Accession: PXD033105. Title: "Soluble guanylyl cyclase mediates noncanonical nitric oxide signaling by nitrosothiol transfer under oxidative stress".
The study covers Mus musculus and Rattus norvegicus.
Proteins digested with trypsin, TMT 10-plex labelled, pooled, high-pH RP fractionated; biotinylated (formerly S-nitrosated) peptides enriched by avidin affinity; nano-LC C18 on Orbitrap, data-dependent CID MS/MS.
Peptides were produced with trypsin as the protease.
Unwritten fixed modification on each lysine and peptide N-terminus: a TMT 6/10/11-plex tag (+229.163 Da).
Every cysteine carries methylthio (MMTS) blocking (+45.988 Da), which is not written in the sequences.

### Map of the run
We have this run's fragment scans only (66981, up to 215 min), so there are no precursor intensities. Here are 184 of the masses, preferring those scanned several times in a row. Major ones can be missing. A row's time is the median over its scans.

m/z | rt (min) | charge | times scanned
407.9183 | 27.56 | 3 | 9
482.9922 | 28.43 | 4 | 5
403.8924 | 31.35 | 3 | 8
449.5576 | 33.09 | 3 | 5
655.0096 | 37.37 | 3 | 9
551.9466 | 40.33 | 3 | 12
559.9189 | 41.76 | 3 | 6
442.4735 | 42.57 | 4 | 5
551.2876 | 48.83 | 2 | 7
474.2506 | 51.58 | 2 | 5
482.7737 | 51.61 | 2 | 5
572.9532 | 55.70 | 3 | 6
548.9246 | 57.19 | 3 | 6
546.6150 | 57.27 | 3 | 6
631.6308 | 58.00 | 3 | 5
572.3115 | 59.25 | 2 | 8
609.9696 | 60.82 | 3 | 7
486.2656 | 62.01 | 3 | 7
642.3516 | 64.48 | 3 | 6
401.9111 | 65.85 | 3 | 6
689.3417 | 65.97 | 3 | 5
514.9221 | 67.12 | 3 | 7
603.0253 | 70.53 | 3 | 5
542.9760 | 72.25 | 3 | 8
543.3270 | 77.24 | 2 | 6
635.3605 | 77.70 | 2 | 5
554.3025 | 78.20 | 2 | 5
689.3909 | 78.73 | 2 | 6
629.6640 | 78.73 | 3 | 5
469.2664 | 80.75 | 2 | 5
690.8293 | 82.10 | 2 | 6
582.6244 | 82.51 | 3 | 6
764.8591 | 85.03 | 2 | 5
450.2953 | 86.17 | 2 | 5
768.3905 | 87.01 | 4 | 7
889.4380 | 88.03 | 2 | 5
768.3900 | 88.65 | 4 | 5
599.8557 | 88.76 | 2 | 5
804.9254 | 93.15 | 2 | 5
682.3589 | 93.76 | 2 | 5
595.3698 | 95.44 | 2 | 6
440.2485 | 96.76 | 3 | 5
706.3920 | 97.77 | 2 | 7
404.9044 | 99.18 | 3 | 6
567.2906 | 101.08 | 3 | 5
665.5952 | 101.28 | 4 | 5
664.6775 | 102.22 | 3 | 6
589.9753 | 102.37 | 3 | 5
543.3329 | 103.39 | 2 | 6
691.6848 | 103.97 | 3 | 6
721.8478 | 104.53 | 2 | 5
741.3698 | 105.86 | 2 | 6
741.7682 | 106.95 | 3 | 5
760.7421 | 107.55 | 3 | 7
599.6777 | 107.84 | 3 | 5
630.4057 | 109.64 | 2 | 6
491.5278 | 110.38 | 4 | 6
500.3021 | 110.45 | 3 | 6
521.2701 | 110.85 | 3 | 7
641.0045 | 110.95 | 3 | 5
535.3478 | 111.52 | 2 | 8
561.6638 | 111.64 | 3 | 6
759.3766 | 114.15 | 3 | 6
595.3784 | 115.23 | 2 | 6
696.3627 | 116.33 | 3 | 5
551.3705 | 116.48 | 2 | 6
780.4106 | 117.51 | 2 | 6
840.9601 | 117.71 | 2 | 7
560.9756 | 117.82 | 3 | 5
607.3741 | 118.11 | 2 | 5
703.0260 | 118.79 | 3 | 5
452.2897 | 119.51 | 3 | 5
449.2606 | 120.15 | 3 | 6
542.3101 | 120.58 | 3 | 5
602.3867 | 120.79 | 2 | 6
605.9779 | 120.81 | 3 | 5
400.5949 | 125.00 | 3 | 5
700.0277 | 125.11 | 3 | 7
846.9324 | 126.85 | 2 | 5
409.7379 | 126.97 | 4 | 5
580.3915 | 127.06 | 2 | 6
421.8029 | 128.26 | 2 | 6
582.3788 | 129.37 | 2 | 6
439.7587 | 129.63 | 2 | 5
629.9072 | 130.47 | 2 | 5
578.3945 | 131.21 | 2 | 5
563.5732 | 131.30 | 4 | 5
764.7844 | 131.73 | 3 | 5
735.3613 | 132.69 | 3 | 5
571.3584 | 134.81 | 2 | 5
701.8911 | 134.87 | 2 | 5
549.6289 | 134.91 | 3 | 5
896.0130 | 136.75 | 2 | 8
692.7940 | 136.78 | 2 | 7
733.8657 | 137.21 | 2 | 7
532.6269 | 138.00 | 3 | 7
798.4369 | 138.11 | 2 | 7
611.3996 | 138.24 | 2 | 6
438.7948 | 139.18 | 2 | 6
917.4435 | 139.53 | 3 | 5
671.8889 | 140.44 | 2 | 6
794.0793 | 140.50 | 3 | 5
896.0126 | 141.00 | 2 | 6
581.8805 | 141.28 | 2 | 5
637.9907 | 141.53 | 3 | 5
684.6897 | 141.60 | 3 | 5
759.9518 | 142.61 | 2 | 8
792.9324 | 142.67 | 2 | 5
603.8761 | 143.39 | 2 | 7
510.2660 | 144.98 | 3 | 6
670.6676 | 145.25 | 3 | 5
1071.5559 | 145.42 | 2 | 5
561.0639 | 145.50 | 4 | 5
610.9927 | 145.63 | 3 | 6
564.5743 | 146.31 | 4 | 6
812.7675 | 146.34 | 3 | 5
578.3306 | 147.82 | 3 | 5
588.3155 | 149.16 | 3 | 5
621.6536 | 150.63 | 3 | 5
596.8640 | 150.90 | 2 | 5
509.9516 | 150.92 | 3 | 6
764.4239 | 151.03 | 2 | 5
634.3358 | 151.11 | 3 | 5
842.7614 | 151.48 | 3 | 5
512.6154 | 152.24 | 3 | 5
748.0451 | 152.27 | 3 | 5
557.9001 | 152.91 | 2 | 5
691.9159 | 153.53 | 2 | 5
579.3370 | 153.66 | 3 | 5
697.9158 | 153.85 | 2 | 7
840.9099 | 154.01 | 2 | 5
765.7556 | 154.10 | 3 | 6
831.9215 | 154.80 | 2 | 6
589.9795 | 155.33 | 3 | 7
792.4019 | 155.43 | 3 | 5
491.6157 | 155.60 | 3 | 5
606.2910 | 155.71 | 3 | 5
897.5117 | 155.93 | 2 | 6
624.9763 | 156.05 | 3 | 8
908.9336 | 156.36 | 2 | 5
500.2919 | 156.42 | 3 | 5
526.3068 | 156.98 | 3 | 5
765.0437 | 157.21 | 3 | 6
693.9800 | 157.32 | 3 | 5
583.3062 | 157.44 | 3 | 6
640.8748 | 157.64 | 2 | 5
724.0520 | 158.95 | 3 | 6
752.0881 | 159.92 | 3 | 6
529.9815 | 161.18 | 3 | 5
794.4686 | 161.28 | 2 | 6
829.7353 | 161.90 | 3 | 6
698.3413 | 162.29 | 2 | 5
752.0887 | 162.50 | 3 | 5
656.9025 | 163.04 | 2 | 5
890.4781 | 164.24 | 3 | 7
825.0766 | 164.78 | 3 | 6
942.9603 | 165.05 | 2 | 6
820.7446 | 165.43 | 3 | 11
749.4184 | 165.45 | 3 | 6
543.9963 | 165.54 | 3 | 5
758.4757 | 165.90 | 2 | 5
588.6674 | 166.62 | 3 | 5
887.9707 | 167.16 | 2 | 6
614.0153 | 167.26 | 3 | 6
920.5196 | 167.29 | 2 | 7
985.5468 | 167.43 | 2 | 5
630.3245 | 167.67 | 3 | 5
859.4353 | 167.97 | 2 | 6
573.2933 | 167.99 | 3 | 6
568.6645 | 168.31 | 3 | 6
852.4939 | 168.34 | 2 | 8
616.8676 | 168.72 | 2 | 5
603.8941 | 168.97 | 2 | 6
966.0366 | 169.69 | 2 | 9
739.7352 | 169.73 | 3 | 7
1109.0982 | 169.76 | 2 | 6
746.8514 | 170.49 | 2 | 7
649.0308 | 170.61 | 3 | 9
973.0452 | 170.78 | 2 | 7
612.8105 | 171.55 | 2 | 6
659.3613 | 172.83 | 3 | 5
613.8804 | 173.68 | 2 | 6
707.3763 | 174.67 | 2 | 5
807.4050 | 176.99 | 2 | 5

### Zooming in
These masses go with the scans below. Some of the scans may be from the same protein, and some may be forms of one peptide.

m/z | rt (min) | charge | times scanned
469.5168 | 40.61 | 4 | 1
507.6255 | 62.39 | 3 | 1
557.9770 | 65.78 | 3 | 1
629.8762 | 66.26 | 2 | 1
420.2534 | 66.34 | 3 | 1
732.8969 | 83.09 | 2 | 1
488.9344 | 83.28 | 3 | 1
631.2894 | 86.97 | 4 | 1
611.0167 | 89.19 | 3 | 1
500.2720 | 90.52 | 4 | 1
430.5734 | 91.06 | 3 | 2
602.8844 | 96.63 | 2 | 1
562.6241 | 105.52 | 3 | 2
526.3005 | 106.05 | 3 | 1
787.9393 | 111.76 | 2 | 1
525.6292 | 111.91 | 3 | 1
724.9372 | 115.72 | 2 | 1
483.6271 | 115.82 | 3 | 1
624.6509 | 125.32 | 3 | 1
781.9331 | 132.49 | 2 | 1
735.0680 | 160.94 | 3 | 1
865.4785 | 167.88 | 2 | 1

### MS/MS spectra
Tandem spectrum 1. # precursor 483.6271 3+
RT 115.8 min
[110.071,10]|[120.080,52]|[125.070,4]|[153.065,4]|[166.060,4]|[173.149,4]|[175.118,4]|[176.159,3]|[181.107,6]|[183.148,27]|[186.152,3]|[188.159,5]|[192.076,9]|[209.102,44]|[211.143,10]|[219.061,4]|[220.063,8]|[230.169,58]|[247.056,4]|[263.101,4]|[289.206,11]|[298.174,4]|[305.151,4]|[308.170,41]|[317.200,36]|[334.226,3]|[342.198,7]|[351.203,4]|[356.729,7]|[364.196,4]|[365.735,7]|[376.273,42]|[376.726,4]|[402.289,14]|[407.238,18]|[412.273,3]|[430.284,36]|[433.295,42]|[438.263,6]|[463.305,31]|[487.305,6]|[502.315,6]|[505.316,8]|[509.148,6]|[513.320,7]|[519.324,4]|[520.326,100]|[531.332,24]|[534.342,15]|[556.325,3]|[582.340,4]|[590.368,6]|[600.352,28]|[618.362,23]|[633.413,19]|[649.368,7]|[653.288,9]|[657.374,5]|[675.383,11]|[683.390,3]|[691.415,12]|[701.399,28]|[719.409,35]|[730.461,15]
Peak labels:
y1+ +K 376.273
y2+ +G 433.295
y3+ +S 520.326
y4+ +L 633.413
y5+ +P 730.461
y5++ 365.735
b1+ +S 317.200
b2+ +I 430.284
b3+ +T 531.332
b4+ +S 618.362
b5+ +T 719.409
y3-H2O+ 502.315
y5-H2O++ 356.729
b2-H2O+ 412.273
b3-H2O+ 513.320
b4-H2O+ 600.352
b5-H2O+ 701.399
a1+ 289.206
a2+ 402.289
a4+ 590.368
a5+ 691.415
internal PL-CO 183.148
internal PL 211.143
internal PLS 298.174
intact tag 230.169
Sequence: SITSTPLSGK (prob. 0.99)
Protein: Ankycorbin (Rai14, Q5U312, Rattus norvegicus)

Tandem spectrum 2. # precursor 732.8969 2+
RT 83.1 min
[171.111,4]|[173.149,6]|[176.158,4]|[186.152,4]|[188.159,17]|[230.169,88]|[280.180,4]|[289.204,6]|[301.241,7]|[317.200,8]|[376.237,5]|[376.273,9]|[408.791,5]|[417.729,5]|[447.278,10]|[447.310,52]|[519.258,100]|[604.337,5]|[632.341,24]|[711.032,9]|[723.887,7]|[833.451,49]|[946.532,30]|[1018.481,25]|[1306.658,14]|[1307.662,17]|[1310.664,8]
Peak labels:
y1+ +K 376.273
y2+ +A 447.310
y6+ 833.451
y7+ +I 946.532
b1+ +S 317.200
b3+ +SD 519.258
b4+ +I 632.341
b8+ 1018.481
a1+ 289.204
a2+ 376.237
precursor-H2O++ 723.887
intact tag 230.169
Sequence: SSDIPSSDAK (prob. 0.99)
Protein: Ankycorbin (Rai14, Q5U312, Rattus norvegicus)

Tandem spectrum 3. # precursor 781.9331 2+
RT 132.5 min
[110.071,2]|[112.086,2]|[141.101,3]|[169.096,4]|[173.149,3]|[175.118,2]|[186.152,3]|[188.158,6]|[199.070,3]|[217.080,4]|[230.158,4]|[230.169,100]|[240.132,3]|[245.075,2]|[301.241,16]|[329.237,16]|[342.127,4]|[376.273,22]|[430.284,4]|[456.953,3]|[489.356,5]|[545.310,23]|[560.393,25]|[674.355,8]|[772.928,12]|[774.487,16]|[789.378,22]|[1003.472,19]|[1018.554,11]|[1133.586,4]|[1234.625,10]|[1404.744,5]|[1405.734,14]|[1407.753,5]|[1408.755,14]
Peak labels:
y1+ +K 376.273
y2+ +L 489.356
y3+ +A 560.393
y5+ +VD 774.487
y7+ +ED 1018.554
y8+ +D 1133.586
y9+ +T 1234.625
b1+ +V 329.237
b2+ +T 430.284
b3+ +D 545.310
b4+ +E 674.355
b5+ +D 789.378
b7+ +VD 1003.472
a1+ 301.241
precursor-H2O++ 772.928
internal TD-H2O 199.070
internal TD 217.080
internal DE 245.075
intact tag 230.169
Sequence: VTDEDVDALK (prob. 0.99)
Protein: Ankycorbin (Rai14, Q5U312, Rattus norvegicus)

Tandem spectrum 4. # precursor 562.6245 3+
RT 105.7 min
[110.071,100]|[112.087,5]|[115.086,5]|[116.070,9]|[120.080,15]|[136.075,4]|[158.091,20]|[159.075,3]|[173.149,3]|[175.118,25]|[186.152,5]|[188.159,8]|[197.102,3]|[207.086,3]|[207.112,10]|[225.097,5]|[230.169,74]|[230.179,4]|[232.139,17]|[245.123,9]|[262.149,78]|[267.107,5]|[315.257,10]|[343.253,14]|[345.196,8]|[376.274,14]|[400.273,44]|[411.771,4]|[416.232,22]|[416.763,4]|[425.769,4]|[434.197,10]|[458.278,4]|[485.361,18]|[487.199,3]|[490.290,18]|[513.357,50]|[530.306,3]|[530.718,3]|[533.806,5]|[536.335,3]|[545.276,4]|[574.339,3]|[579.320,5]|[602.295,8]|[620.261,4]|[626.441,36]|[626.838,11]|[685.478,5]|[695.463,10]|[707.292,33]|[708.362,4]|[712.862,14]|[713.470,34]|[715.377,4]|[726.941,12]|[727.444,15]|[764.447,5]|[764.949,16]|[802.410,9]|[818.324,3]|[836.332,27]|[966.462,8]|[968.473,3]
Peak labels:
y1+ +R 175.118
y2+ +S 262.149
y4+ +GD 434.197
y6+ +AD 620.261
y7+ +S 707.292
y8+ +E 836.332
y9++ +H 487.199
y10++ +S 530.718
b1+ +L 343.253
b2+ +G 400.273
b3+ +L 513.357
b4+ +L 626.441
b5+ +S 713.470
b6++ +H 425.769
b7++ +E 490.290
b8++ +S 533.806
b10++ +AD 626.838
b12++ +GD 712.862
y1-NH3+ 158.091
y2-NH3+ 245.123
y8-H2O+ 818.324
b5-H2O+ 695.463
b6-H2O++ 416.763
a1+ 315.257
a3+ 485.361
a5+ 685.478
internal SA 159.075
internal SH-CO 197.102
internal SH-H2O 207.086
internal SH 225.097
internal HE 267.107
immonium H 110.071
immonium R-NH3 112.087
intact tag 230.169
Sequence: LGLLSHESADGDSR (prob. 0.99)
Protein: Ankycorbin (Rai14, Q5U312, Rattus norvegicus)
Probably mixed in: ADEGISFR, 2+, precursor 562.30. Ions: b2+ 416.232, b3+ 545.276, y5+ 579.320, b4+ 602.295, y6+ 708.362, b5+ 715.377, b6+ 802.410

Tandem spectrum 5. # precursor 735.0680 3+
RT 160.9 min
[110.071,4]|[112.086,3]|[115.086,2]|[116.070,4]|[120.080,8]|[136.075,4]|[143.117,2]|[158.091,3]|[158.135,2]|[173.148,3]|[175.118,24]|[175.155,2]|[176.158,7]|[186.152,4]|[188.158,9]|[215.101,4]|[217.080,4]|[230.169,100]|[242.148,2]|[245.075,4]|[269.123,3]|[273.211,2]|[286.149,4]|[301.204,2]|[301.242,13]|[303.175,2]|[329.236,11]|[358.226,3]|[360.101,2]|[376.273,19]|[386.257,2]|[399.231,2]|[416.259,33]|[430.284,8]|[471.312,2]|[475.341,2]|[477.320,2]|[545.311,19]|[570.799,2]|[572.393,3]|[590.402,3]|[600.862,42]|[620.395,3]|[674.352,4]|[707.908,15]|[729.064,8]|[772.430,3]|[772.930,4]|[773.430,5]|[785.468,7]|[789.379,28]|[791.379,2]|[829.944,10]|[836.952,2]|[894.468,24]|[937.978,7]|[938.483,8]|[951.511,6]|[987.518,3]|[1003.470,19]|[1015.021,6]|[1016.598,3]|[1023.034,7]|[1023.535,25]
Against scan 3, the neutral mass is about 640.33 Da heavier. Shared peaks include that scan's b1+, b2+, b3+, b4+, b5+ and b7+. Moved by the same mass: that scan's y1+ to 1016.598 (y6+ here).
Peak labels:
y1+ +R 175.118
y2+ +Q 303.175
y3+ +L 416.259
y6+ +KQD 1016.598
y8++ +AL 600.862
y10++ +VD 707.908
y12++ +ED 829.944
y14++ +TD 937.978
b1+ +V 329.236
b2+ +T 430.284
b3+ +D 545.311
b4+ +E 674.352
b5+ +D 789.379
b7+ +VD 1003.470
b10++ +ALK 772.930
b11++ +Q 836.952
b12++ +D 894.468
y1-NH3+ 158.091
y2-NH3+ 286.149
y3-NH3+ 399.231
a1+ 301.242
precursor-H2O+++ 729.064
internal DV 215.101
internal TD 217.080
internal LQ 242.148
internal DE 245.075
internal DED 360.101
immonium R-NH3 112.086
intact tag 230.169
b10++ 13C 773.430
y14++ 13C 938.483
Sequence: VTDEDVDALKQDLQR (prob. 0.99)
Protein: Ankycorbin (Rai14, Q5U312, Rattus norvegicus)

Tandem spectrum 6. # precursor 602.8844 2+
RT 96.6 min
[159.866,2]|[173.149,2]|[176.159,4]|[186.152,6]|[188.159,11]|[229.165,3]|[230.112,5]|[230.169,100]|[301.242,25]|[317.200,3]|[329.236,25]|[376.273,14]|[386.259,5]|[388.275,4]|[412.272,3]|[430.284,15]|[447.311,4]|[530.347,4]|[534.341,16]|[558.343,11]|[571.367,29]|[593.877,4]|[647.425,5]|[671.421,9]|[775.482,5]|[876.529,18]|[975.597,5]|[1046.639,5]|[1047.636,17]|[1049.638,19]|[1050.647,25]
Peak labels:
y1+ +K 376.273
y2+ +A 447.311
y3+ +S 534.341
y4+ +L 647.425
y5+ +Q 775.482
y6+ +T 876.529
b1+ +V 329.236
b2+ +T 430.284
b3+ +Q 558.343
b4+ +L 671.421
b2-H2O+ 412.272
a1+ 301.242
a3+ 530.347
precursor-H2O++ 593.877
intact tag 230.169
Sequence: VTQLSAK (prob. 0.99)
Protein: Thioredoxin reductase 2, mitochondrial (Txnrd2, Q9Z0J5, Rattus norvegicus)

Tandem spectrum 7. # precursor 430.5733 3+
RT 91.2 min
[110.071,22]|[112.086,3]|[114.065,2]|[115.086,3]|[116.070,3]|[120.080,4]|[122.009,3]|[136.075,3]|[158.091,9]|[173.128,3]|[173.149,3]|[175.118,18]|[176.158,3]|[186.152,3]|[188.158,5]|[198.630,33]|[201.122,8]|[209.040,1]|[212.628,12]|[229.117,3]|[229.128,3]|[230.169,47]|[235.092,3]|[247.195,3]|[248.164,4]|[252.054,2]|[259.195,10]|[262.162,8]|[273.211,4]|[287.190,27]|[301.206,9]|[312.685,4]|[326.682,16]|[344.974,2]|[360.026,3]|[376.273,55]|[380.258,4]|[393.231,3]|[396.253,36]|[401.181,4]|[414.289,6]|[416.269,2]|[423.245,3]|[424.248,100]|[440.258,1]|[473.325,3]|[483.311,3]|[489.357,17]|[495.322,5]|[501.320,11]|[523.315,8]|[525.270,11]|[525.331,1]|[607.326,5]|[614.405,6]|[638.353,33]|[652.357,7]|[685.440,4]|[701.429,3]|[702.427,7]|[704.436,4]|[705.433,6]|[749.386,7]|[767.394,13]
Peak labels:
y1+ +K 376.273
y2+ +L 489.357
y3+ +C 638.353
y4+ +E 767.394
b1+ +G 287.190
b2+ +H 424.248
b2++ 212.628
b3+ +V 523.315
b3++ 262.162
b4+ +E 652.357
b4++ 326.682
b5++ +C 401.181
y4-H2O+ 749.386
a1+ 259.195
a2+ 396.253
a3+ 495.322
internal VE-CO 201.122
internal VE 229.117
immonium H 110.071
intact tag 230.169
Sequence: GHVECLK (prob. 0.99)
Protein: Ankycorbin (Rai14, Q5U312, Rattus norvegicus)

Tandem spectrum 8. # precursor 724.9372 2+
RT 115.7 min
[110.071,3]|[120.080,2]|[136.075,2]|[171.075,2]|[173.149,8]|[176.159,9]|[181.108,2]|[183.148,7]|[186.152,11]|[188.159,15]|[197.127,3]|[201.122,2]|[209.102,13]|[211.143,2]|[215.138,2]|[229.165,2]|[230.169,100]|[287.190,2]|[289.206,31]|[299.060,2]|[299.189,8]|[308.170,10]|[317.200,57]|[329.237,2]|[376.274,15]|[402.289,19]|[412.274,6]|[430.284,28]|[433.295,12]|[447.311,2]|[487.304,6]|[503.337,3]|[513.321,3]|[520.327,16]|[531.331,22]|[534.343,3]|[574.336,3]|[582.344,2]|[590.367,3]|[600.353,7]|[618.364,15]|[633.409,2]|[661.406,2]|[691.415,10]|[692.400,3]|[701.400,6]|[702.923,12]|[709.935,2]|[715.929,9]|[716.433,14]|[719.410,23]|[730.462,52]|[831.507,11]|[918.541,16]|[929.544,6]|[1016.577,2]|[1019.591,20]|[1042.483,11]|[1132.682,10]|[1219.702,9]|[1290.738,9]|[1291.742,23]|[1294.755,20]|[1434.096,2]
Same neutral mass as scan 1, in a different charge state and at about the same time. The peaks in common include scan 1's b3+, b4+, b5+, y1+, y2+, y3+, y4+ and y5+.
Peak labels:
y1+ +K 376.274
y2+ +G 433.295
y3+ +S 520.327
y4+ +L 633.409
y5+ +P 730.462
y6+ +T 831.507
y7+ +S 918.541
y8+ +T 1019.591
y9+ +I 1132.682
b1+ +S 317.200
b2+ +I 430.284
b3+ +T 531.331
b4+ +S 618.364
b5+ +T 719.410
b7+ +PL 929.544
b8+ +S 1016.577
b2-H2O+ 412.274
b3-H2O+ 513.321
b4-H2O+ 600.353
b5-H2O+ 701.400
a1+ 289.206
a2+ 402.289
a3+ 503.337
a4+ 590.367
a5+ 691.415
precursor-H2O++ 715.929
internal PL-CO 183.148
internal IT-H2O 197.127
internal LS 201.122
internal PL 211.143
internal IT 215.138
intact tag 230.169
precursor-H2O++ 13C 716.433
Sequence: SITSTPLSGK (prob. 0.99)
Protein: Ankycorbin (Rai14, Q5U312, Rattus norvegicus)

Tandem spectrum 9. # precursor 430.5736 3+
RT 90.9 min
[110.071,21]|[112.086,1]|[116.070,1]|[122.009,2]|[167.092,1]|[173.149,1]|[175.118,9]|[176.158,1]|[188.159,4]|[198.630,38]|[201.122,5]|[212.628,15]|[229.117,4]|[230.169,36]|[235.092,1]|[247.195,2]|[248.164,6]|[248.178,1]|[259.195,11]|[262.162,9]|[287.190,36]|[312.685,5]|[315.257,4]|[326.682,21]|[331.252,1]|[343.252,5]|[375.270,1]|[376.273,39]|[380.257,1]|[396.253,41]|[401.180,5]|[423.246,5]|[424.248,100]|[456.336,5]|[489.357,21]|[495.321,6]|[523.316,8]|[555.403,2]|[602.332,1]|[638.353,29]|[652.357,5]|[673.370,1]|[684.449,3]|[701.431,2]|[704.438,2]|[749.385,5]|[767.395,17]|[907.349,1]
Same precursor as scan 7 and at about the same time. Shared peaks include that scan's b3++, b4+, b4++, b5++, y1+, y2+, y3+ and y4+.
Peak labels:
y1+ +K 376.273
y2+ +L 489.357
y3+ +C 638.353
y4+ +E 767.395
b1+ +G 287.190
b2+ +H 424.248
b2++ 212.628
b3+ +V 523.316
b3++ 262.162
b4+ +E 652.357
b4++ 326.682
b5++ +C 401.180
y4-H2O+ 749.385
a1+ 259.195
a2+ 396.253
a3+ 495.321
internal VE-CO 201.122
internal VE 229.117
immonium H 110.071
intact tag 230.169
Sequence: GHVECLK (prob. 0.99)
Protein: Ankycorbin (Rai14, Q5U312, Rattus norvegicus)

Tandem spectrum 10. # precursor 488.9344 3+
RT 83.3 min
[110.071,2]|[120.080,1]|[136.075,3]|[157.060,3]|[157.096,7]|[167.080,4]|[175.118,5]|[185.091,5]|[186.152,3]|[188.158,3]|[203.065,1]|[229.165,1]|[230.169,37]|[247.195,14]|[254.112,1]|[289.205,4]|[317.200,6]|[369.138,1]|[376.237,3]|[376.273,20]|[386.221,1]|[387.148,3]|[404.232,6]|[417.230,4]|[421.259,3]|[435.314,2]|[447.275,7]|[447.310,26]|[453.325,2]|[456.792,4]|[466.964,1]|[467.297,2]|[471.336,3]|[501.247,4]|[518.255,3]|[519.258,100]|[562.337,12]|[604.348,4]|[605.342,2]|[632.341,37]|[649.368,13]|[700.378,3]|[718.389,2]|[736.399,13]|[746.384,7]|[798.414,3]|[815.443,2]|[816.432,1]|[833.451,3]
The same neutral mass as scan 2, at another charge and at about the same time. Recurring here: that scan's b1+, b3+, b4+, y1+, y2+ and y6+.
Peak labels:
y1+ +K 376.273
y2+ +A 447.310
y3+ +D 562.337
y4+ +S 649.368
y5+ +S 736.399
y6+ +P 833.451
y6++ 417.230
b1+ +S 317.200
b2+ +S 404.232
b3+ +D 519.258
b4+ +I 632.341
b6+ +PS 816.432
y5-H2O+ 718.389
y6-H2O+ 815.443
b2-H2O+ 386.221
b3-H2O+ 501.247
b6-H2O+ 798.414
a1+ 289.205
a2+ 376.237
a4+ 604.348
internal PS-CO 157.096
internal PS-H2O 167.080
internal PS 185.091
internal SD 203.065
internal PSSD 387.148
intact tag 230.169
Sequence: SSDIPSSDAK (prob. 0.99)
Protein: Ankycorbin (Rai14, Q5U312, Rattus norvegicus)

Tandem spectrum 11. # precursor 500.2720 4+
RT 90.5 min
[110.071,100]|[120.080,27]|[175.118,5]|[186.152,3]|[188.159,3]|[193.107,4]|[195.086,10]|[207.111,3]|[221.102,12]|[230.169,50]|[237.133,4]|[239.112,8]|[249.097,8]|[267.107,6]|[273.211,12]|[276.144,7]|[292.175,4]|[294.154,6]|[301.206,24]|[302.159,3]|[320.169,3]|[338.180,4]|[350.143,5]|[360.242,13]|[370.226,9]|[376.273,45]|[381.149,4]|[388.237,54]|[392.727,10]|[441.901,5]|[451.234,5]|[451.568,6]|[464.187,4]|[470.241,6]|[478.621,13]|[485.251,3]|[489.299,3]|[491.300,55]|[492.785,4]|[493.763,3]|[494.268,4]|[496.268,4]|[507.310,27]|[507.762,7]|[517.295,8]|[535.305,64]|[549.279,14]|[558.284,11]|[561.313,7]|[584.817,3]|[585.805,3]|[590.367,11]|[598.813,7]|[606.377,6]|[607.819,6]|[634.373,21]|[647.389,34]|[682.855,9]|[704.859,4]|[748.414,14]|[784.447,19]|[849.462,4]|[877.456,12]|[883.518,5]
Peak labels:
y1+ +K 376.273
y2+ +D 491.300
y3+ +V 590.367
y4+ +G 647.389
y5+ +H 784.447
y5++ 392.727
y6+ +V 883.518
y7++ +T 492.785
y8++ +H 561.313
y10++ +NE 682.855
b1+ +A 301.206
b2+ +S 388.237
b3+ +F 535.305
b4+ +V 634.373
b5+ +N 748.414
b6+ +E 877.456
b7++ +H 507.762
b8++ +T 558.284
b9++ +V 607.819
b10+++ +H 451.234
b11++ +G 704.859
b11+++ 470.241
b2-H2O+ 370.226
b3-H2O+ 517.295
b8-H2O++ 549.279
b9-H2O++ 598.813
a1+ 273.211
a2+ 360.242
a3+ 507.310
a4+ 606.377
a6+ 849.462
internal HG 195.086
internal HT-H2O 221.102
internal VH 237.133
internal HT 239.112
internal EH-H2O 249.097
internal EH 267.107
internal VHG 294.154
internal HTV-H2O 320.169
internal HTV 338.180
internal NEH 381.149
immonium H 110.071
immonium F 120.080
intact tag 230.169
b10+++ 13C 451.568
Sequence: ASFVNEHTVHGVDK (prob. 0.99)
Protein: Thioredoxin reductase 2, mitochondrial (Txnrd2, Q9Z0J5, Rattus norvegicus)

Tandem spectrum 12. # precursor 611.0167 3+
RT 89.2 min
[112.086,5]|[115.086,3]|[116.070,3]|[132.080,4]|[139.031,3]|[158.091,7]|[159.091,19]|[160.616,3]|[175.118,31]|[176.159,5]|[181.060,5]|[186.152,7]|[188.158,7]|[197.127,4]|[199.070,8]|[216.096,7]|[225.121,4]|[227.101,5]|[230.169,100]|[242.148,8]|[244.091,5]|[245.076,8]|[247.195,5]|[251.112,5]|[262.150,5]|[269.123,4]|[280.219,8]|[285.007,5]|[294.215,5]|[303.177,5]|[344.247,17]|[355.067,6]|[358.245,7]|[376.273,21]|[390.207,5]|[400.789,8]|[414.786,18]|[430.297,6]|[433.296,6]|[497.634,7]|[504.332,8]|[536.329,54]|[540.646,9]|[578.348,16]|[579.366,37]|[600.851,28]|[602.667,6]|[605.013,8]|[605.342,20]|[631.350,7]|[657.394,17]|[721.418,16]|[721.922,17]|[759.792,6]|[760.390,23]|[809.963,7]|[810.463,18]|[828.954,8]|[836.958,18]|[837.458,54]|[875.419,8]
Peak labels:
y1+ +R 175.118
y2+ +Q 303.177
y3+ +S 390.207
y5+ +LQ 631.350
y6+ +E 760.390
y7+ +D 875.419
b1++ +K 294.215
b2++ +Q 358.245
b3++ +L 414.786
b5++ +QD 536.329
b6++ +E 600.851
b7++ +L 657.394
b8++ +Q 721.418
y1-NH3+ 158.091
precursor-H2O+++ 605.013
precursor-NH3+++ 605.342
immonium R-NH3 112.086
intact tag 230.169
b8++ 13C 721.922
Sequence: KQLQDELQSQR (prob. 0.99)
Protein: Ankycorbin (Rai14, Q5U312, Rattus norvegicus)

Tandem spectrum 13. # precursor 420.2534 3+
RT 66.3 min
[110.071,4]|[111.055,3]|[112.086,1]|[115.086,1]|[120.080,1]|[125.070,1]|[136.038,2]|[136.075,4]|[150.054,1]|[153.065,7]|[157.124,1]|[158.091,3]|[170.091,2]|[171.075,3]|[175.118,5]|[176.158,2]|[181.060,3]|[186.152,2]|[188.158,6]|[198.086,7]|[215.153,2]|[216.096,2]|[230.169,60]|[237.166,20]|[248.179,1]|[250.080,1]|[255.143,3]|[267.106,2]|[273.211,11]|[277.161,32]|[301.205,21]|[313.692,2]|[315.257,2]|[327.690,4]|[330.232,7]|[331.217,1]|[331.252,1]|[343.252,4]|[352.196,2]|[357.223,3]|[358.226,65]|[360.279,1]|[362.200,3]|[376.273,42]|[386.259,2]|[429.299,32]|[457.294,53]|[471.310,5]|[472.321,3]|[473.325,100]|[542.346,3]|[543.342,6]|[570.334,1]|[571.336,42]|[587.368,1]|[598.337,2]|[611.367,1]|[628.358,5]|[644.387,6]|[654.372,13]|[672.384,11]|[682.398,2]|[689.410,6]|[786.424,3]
Peak labels:
y1+ +K 376.273
y2+ +P 473.325
y2++ 237.166
y3+ +N 587.368
b1+ +A 301.205
b2+ +G 358.226
b3+ +V 457.294
b4+ +N 571.336
b5+ +T 672.384
b6+ +N 786.424
b5-H2O+ 654.372
a1+ 273.211
a2+ 330.232
a3+ 429.299
a4+ 543.342
a5+ 644.387
internal NT-H2O 198.086
internal NT 216.096
intact tag 230.169
Sequence: AGVNTNPK (prob. 0.99)
Protein: Thioredoxin reductase 2, mitochondrial (Txnrd2, Q9Z0J5, Rattus norvegicus)

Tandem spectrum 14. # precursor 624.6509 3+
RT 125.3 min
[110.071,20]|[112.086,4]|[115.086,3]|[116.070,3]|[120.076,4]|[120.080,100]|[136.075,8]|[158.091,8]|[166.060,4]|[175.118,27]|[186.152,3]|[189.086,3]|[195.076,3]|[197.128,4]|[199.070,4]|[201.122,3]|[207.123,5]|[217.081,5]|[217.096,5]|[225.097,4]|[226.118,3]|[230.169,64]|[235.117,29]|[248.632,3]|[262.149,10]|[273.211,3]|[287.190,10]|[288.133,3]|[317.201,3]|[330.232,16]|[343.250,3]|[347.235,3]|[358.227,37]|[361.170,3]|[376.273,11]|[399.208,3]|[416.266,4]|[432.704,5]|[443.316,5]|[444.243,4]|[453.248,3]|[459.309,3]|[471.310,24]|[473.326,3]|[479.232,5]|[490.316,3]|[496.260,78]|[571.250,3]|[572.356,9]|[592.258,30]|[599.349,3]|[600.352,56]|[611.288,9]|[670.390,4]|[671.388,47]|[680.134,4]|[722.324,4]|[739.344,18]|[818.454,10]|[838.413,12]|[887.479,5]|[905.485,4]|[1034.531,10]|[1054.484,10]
Peak labels:
y1+ +R 175.118
y2+ +S 262.149
y3+ +H 399.208
y4+ +P 496.260
y4++ 248.632
y5+ +D 611.288
y6+ +Q 739.344
y7+ +V 838.413
y9+ +SE 1054.484
b1+ +G 287.190
b2+ +A 358.227
b3+ +L 471.310
b4+ +E 600.352
b5+ +A 671.388
b6+ +F 818.454
b7+ +S 905.485
b8+ +E 1034.531
y1-NH3+ 158.091
y4-NH3+ 479.232
y6-NH3+ 722.324
y6-H2O++ 361.170
b7-H2O+ 887.479
a2+ 330.232
a3+ 443.316
a4+ 572.356
internal SE-CO 189.086
internal SE-H2O 199.070
internal PH-CO 207.123
internal SE 217.081
internal HS 225.097
internal PH 235.117
immonium H 110.071
immonium R-NH3 112.086
immonium F 120.080
intact tag 230.169
Sequence: GALEAFSEVQDPHSR (prob. 0.99)
Protein: Neutrophil cytosol factor 2 (Ncf2, A7E3N2, Rattus norvegicus)

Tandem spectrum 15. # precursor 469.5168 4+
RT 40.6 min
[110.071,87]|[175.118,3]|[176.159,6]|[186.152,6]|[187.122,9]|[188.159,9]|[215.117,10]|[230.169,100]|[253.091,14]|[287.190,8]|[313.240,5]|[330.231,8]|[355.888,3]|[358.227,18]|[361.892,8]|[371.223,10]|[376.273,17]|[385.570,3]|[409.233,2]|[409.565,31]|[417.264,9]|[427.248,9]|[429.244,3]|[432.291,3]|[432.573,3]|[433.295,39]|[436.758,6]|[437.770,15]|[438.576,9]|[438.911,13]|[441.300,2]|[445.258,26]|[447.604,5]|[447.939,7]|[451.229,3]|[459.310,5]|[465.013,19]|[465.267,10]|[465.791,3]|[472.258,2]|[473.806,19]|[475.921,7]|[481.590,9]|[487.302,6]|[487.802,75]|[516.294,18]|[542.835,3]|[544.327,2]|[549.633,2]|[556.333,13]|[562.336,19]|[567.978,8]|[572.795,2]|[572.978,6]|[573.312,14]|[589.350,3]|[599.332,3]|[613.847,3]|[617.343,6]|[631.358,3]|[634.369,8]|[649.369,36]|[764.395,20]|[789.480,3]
Peak labels:
y1+ +K 376.273
y2+ +G 433.295
y3+ +E 562.336
y4+ +S 649.369
y5+ +D 764.395
y6++ +H 451.229
b1+ +G 287.190
b2+ +A 358.227
b3+ +S 445.258
b4+ +A 516.294
b5+ +T 617.343
b6++ +K 487.802
b7++ +H 556.333
b7+++ 371.223
b8++ +D 613.847
b8+++ 409.565
b9+++ +S 438.576
b10+++ +E 481.590
y3-H2O+ 544.327
y4-H2O+ 631.358
b3-H2O+ 427.248
b5-H2O+ 599.332
a2+ 330.231
a3+ 417.264
a5+ 589.350
precursor-H2O++++ 465.013
internal HD 253.091
internal TK-H2O 441.300
internal TK 459.310
immonium H 110.071
intact tag 230.169
b9+++ 13C 438.911
precursor-H2O++++ 13C 465.267
Sequence: GASATKHDSEGK (prob. 0.99)
Protein: Ankycorbin (Rai14, Q5U312, Rattus norvegicus)

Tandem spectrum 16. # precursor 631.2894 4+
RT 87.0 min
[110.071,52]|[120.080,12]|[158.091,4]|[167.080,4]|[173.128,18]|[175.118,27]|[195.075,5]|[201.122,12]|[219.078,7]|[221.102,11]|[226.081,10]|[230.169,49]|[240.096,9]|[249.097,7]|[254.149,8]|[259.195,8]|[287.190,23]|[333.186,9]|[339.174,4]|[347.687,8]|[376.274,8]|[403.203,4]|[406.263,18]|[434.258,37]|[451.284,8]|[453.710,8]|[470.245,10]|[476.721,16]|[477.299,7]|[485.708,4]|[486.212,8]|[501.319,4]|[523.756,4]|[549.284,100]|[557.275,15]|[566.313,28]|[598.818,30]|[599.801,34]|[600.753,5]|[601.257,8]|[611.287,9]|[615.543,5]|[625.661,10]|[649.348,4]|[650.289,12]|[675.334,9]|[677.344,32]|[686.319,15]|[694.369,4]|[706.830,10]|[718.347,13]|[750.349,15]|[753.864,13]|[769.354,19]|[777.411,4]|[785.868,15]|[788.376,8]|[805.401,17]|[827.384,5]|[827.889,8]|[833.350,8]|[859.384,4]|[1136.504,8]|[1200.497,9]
Peak labels:
y1+ +R 175.118
y3+ +GT 333.186
y4+ +H 470.245
y5+ +S 557.275
y6+ +E 686.319
y7+ +M(+15.99) 833.350
y8++ +H 485.708
y10+ +TE 1200.497
y10++ 600.753
y11++ +V 650.289
y12++ +L 706.830
y13++ +S 750.349
y14++ +A 785.868
y15++ +M(+15.99) 859.384
b1+ +G 287.190
b2+ +F 434.258
b3+ +D 549.284
b4+ +Q 677.344
b5+ +Q 805.401
y1-NH3+ 158.091
y7-CH4SO+ 769.354
y8-CH4SO++ 453.710
y10-CH4SO+ 1136.504
y13-CH4SO++ 718.347
y14-CH4SO++ 753.864
y15-CH4SO++ 827.384
b5-NH3+ 788.376
a1+ 259.195
a2+ 406.263
a4+ 649.348
a5+ 777.411
internal SL-CO 173.128
internal SL 201.122
internal M(+15.99)A 219.078
immonium H 110.071
immonium F 120.080
intact tag 230.169
y15-CH4SO++ 13C 827.889
Sequence: GFDQQM(+15.99)ASLVTEHM(+15.99)ESHGTR (prob. 0.90)
Protein: Thioredoxin reductase 2, mitochondrial (Txnrd2, Q9Z0J5, Rattus norvegicus)

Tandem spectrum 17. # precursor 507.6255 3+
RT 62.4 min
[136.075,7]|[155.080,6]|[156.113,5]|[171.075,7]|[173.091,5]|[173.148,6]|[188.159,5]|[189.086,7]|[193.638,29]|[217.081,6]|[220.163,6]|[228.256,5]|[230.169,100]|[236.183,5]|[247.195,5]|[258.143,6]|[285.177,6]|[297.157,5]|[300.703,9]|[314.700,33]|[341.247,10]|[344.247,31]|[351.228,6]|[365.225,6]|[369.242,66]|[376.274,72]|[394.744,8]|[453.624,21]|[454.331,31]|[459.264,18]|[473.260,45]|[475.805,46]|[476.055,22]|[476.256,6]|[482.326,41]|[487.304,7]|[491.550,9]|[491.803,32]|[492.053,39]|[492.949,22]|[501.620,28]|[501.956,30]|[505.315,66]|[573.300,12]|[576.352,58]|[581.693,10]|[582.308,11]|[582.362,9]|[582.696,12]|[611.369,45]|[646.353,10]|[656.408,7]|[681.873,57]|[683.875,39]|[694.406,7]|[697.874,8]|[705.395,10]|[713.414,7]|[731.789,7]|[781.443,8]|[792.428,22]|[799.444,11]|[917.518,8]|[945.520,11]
Peak labels:
y1+ +K 376.274
y2+ +E 505.315
y3+ +A 576.352
y4+ +E 705.395
y5+ +S 792.428
b1++ +R 193.638
b3++ +LE 314.700
b4++ +T 365.225
b6+ +SE 945.520
b6++ 473.260
b8++ +AE 573.300
y2-H2O+ 487.304
b2-NH3+ 482.326
b3-NH3+ 611.369
b5-NH3+ 799.444
a6+ 917.518
precursor-H2O+++ 501.620
internal TS-H2O 171.075
internal TS 189.086
internal SE 217.081
intact tag 230.169
precursor-H2O+++ 13C 501.956
Sequence: RLETSEAEK (prob. 0.99)
Protein: Ankycorbin (Rai14, Q5U312, Rattus norvegicus)

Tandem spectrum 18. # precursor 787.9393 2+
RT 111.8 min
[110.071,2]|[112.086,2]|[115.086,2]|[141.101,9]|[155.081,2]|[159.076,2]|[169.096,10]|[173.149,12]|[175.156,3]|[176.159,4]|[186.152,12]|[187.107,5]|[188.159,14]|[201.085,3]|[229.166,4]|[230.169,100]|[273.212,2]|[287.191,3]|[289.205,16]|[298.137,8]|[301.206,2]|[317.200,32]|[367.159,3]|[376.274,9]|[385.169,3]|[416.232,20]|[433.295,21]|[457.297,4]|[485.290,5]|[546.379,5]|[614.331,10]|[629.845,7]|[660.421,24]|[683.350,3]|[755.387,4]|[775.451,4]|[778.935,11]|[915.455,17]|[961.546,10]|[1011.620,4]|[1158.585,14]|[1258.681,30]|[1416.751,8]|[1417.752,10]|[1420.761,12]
Peak labels:
y1+ +K 376.274
y2+ +G 433.295
y3+ +L 546.379
y4+ +N 660.421
y5+ +D 775.451
y7+ +SV 961.546
y10+ +PAE 1258.681
y10++ 629.845
b1+ +S 317.200
b3+ +PA 485.290
b4+ +E 614.331
b7+ +SVD 915.455
b5-H2O+ 683.350
a1+ 289.205
a3+ 457.297
precursor-H2O++ 778.935
internal PA-CO 141.101
internal PA 169.096
internal SV 187.107
internal AE 201.085
internal PAE 298.137
internal PAES 385.169
intact tag 230.169
Sequence: SPAESVDNLGK (prob. 0.99)
Protein: Ankycorbin (Rai14, Q5U312, Rattus norvegicus)

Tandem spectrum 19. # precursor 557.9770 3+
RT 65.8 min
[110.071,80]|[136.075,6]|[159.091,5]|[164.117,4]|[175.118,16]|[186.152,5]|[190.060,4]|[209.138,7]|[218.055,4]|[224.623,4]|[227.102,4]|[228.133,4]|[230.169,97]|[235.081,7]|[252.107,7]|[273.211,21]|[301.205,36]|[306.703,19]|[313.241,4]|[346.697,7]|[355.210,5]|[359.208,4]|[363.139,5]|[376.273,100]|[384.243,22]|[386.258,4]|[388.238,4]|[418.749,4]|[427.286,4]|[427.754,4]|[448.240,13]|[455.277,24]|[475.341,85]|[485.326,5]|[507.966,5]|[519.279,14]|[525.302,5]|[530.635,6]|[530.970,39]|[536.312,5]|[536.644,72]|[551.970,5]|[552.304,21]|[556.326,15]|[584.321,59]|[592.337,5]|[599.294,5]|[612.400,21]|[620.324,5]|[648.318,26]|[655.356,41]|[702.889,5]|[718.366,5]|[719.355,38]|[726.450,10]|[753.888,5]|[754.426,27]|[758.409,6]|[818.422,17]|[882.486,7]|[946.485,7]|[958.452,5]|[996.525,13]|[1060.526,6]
Peak labels:
y1+ +K 376.273
y2+ +V 475.341
y3+ +H 612.400
y3++ 306.703
y5++ +QN 427.754
b1+ +A 301.205
b2+ +M(+15.99) 448.240
b3+ +A 519.279
b4+ +E 648.318
b5+ +A 719.355
b6+ +V 818.422
b7+ +Q 946.485
b8+ +N 1060.526
b9++ +H 599.294
y4-NH3++ 355.210
b2-CH4SO+ 384.243
b3-CH4SO+ 455.277
b4-CH4SO+ 584.321
b5-CH4SO+ 655.356
b6-CH4SO+ 754.426
b7-CH4SO+ 882.486
b8-CH4SO+ 996.525
a1+ 273.211
a4+ 620.324
precursor-CH4SO+++ 536.644
precursor-H2O+++ 551.970
precursor-NH3+++ 552.304
internal VQ 228.133
internal NH 252.107
immonium H 110.071
intact tag 230.169
Sequence: AM(+15.99)AEAVQNHVK (prob. 0.99)
Protein: Thioredoxin reductase 2, mitochondrial (Txnrd2, Q9Z0J5, Rattus norvegicus)

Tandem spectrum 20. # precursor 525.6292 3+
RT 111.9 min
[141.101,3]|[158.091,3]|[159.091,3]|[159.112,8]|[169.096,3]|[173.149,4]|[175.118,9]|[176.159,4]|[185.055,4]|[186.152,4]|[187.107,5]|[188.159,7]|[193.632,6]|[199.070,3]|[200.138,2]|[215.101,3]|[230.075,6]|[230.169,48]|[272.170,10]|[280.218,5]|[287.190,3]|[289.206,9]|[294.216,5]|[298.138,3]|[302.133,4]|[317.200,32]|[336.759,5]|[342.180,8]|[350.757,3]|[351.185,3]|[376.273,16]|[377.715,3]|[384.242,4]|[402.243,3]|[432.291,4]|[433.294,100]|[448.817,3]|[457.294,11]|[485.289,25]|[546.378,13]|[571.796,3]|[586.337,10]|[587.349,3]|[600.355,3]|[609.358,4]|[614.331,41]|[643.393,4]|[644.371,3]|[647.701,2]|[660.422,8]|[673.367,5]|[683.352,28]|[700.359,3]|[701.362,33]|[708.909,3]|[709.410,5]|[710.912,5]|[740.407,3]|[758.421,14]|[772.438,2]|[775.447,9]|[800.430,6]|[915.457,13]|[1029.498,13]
Same neutral mass as scan 18, at another charge and at about the same time. Shared peaks include scan 18's b3+, b4+, b7+, y1+, y2+, y3+, y4+ and y5+.
Peak labels:
y1+ +K 376.273
y2+ +G 433.294
y3+ +L 546.378
y4+ +N 660.422
y5+ +D 775.447
b1+ +S 317.200
b3+ +PA 485.289
b4+ +E 614.331
b5+ +S 701.362
b6+ +V 800.430
b7+ +D 915.457
b8+ +N 1029.498
y4-NH3+ 643.393
y5-NH3+ 758.421
b5-H2O+ 683.352
a1+ 289.206
a3+ 457.294
a4+ 586.337
a5+ 673.367
a6+ 772.438
internal PA-CO 141.101
internal SV-CO 159.112
internal PA 169.096
internal SV 187.107
internal VD 215.101
internal DN 230.075
internal PAE 298.138
internal SVD 302.133
intact tag 230.169
Sequence: SPAESVDNLGK (prob. 0.99)
Protein: Ankycorbin (Rai14, Q5U312, Rattus norvegicus)

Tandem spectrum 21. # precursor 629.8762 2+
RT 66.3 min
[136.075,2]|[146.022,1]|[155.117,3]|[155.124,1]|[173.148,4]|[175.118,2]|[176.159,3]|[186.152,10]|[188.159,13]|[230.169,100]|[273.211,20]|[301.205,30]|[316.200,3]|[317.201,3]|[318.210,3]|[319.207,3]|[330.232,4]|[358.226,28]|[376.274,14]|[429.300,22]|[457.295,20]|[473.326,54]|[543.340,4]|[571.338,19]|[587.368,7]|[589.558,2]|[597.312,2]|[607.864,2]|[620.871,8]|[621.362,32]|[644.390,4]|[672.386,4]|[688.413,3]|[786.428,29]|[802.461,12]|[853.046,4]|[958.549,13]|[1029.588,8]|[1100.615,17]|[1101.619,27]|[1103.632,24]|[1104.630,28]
Same neutral mass as scan 13, at another charge and at about the same time. Recurring here: that scan's b2+, b3+, b4+, b5+, b6+, y1+, y2+ and y3+.
Peak labels:
y1+ +K 376.274
y2+ +P 473.326
y3+ +N 587.368
y4+ +T 688.413
y5+ +N 802.461
y7+ +GV 958.549
b1+ +A 301.205
b2+ +G 358.226
b3+ +V 457.295
b4+ +N 571.338
b5+ +T 672.386
b6+ +N 786.428
a1+ 273.211
a2+ 330.232
a3+ 429.300
a4+ 543.340
a5+ 644.390
precursor-H2O++ 620.871
precursor-NH3++ 621.362
intact tag 230.169
Sequence: AGVNTNPK (prob. 0.99)
Protein: Thioredoxin reductase 2, mitochondrial (Txnrd2, Q9Z0J5, Rattus norvegicus)

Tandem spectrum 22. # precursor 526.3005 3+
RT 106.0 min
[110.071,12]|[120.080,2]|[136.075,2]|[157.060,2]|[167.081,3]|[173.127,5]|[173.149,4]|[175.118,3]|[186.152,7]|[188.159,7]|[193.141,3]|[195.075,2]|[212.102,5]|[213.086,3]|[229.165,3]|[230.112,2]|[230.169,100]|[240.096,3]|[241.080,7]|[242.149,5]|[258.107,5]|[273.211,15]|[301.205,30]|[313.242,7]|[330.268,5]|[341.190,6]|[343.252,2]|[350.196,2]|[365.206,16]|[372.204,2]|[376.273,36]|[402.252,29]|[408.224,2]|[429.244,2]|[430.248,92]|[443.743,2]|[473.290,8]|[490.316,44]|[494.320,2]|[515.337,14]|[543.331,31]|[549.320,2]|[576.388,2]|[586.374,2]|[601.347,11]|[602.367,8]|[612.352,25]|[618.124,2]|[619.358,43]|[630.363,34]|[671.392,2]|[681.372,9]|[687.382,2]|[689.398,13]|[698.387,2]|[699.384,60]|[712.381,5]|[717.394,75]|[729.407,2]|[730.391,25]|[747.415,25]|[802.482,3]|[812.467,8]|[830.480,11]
Peak labels:
y1+ +K 376.273
y2+ +N 490.316
y3+ +E 619.358
y4+ +Q 747.415
b1+ +A 301.205
b2+ +E 430.248
b3+ +I 543.331
b4+ +S 630.363
b5+ +S 717.394
b6+ +I 830.480
y2-NH3+ 473.290
y3-H2O+ 601.347
y4-H2O+ 729.407
y4-NH3+ 730.391
y4-H2O++ 365.206
b4-H2O+ 612.352
b5-H2O+ 699.384
b6-H2O+ 812.467
a1+ 273.211
a2+ 402.252
a3+ 515.337
a4+ 602.367
a5+ 689.398
a6+ 802.482
internal QE-CO 230.112
internal QE-H2O 240.096
internal IQ 242.149
internal QE 258.107
intact tag 230.169
Sequence: AEISSIQENK (prob. 0.99)
Protein: Ankycorbin (Rai14, Q5U312, Rattus norvegicus)

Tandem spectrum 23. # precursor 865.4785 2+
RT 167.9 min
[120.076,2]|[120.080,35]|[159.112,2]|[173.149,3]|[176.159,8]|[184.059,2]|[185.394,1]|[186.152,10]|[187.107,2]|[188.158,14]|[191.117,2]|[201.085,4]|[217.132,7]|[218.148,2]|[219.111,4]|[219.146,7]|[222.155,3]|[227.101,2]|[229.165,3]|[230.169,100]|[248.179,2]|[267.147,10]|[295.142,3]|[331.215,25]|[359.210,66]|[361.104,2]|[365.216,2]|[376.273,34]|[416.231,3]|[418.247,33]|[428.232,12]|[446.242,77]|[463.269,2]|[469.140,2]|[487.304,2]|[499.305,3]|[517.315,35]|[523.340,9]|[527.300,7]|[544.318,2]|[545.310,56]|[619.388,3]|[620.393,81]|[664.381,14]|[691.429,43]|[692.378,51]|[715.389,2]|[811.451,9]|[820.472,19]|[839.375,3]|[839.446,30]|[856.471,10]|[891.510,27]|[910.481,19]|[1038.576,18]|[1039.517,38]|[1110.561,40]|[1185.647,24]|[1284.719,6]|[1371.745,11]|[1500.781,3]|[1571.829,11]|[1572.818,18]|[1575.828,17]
Peak labels:
y1+ +K 376.273
y2+ +F 523.340
y3+ +P 620.393
y4+ +A 691.429
y5+ +E 820.472
y6+ +A 891.510
y7+ +F 1038.576
y8+ +F 1185.647
y9+ +V 1284.719
y10+ +S 1371.745
b1+ +E 359.210
b2+ +S 446.242
b3+ +V 545.310
b4+ +F 692.378
b5+ +F 839.446
b6+ +A 910.481
b7+ +E 1039.517
b8+ +A 1110.561
b2-H2O+ 428.232
b3-H2O+ 527.300
a1+ 331.215
a2+ 418.247
a3+ 517.315
a4+ 664.381
a5+ 811.451
precursor-H2O++ 856.471
internal SV-CO 159.112
internal SV 187.107
internal FA-CO 191.117
internal AE 201.085
internal FA 219.111
internal FF-CO 267.147
internal FF 295.142
immonium F 120.080
intact tag 230.169
Sequence: ESVFFAEAPFK (prob. 0.99)
Protein: Ankycorbin (Rai14, Q5U312, Rattus norvegicus)

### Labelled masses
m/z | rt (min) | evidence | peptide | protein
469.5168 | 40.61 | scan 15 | GASATKHDSEGK | Rai14
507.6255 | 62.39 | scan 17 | RLETSEAEK | Rai14
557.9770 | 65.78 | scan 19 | AM(+15.99)AEAVQNHVK | Txnrd2
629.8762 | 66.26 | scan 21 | AGVNTNPK | Txnrd2
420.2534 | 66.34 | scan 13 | AGVNTNPK | Txnrd2
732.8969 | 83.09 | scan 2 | SSDIPSSDAK | Rai14
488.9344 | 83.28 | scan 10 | SSDIPSSDAK | Rai14
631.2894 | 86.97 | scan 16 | GFDQQM(+15.99)ASLVTEHM(+15.99)ESHGTR | Txnrd2
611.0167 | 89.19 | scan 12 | KQLQDELQSQR | Rai14
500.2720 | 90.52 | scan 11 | ASFVNEHTVHGVDK | Txnrd2
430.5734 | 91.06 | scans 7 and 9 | GHVECLK | Rai14
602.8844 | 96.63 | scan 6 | VTQLSAK | Txnrd2
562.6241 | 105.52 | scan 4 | LGLLSHESADGDSR | Rai14
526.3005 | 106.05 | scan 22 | AEISSIQENK | Rai14
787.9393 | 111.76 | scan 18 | SPAESVDNLGK | Rai14
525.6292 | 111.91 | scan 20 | SPAESVDNLGK | Rai14
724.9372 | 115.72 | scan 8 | SITSTPLSGK | Rai14
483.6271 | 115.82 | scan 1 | SITSTPLSGK | Rai14
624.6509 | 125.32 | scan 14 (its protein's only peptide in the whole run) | GALEAFSEVQDPHSR | Ncf2 (rests on one peptide)
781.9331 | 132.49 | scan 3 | VTDEDVDALK | Rai14
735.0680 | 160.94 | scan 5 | VTDEDVDALKQDLQR | Rai14
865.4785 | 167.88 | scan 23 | ESVFFAEAPFK | Rai14

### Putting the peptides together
- Scans 1, 2, 3, 4, 5, 7, 8, 9, 10, 12, 15, 17, 18, 20, 22 and 23: 12 peptides of Ankycorbin (Rai14, Q5U312, Rattus norvegicus). These scans cover residues 43-54, 64-70, 110-120, 293-323, 401-410, 443-462, 507-520 and 526-540 of its 978 residues.
- Scans 6, 11, 13, 16, 19 and 21: 5 peptides of Thioredoxin reductase 2, mitochondrial (Txnrd2, Q9Z0J5, Rattus norvegicus). These scans cover residues 129-139, 161-174, 178-184, 257-276 and 332-339 of its 526 residues.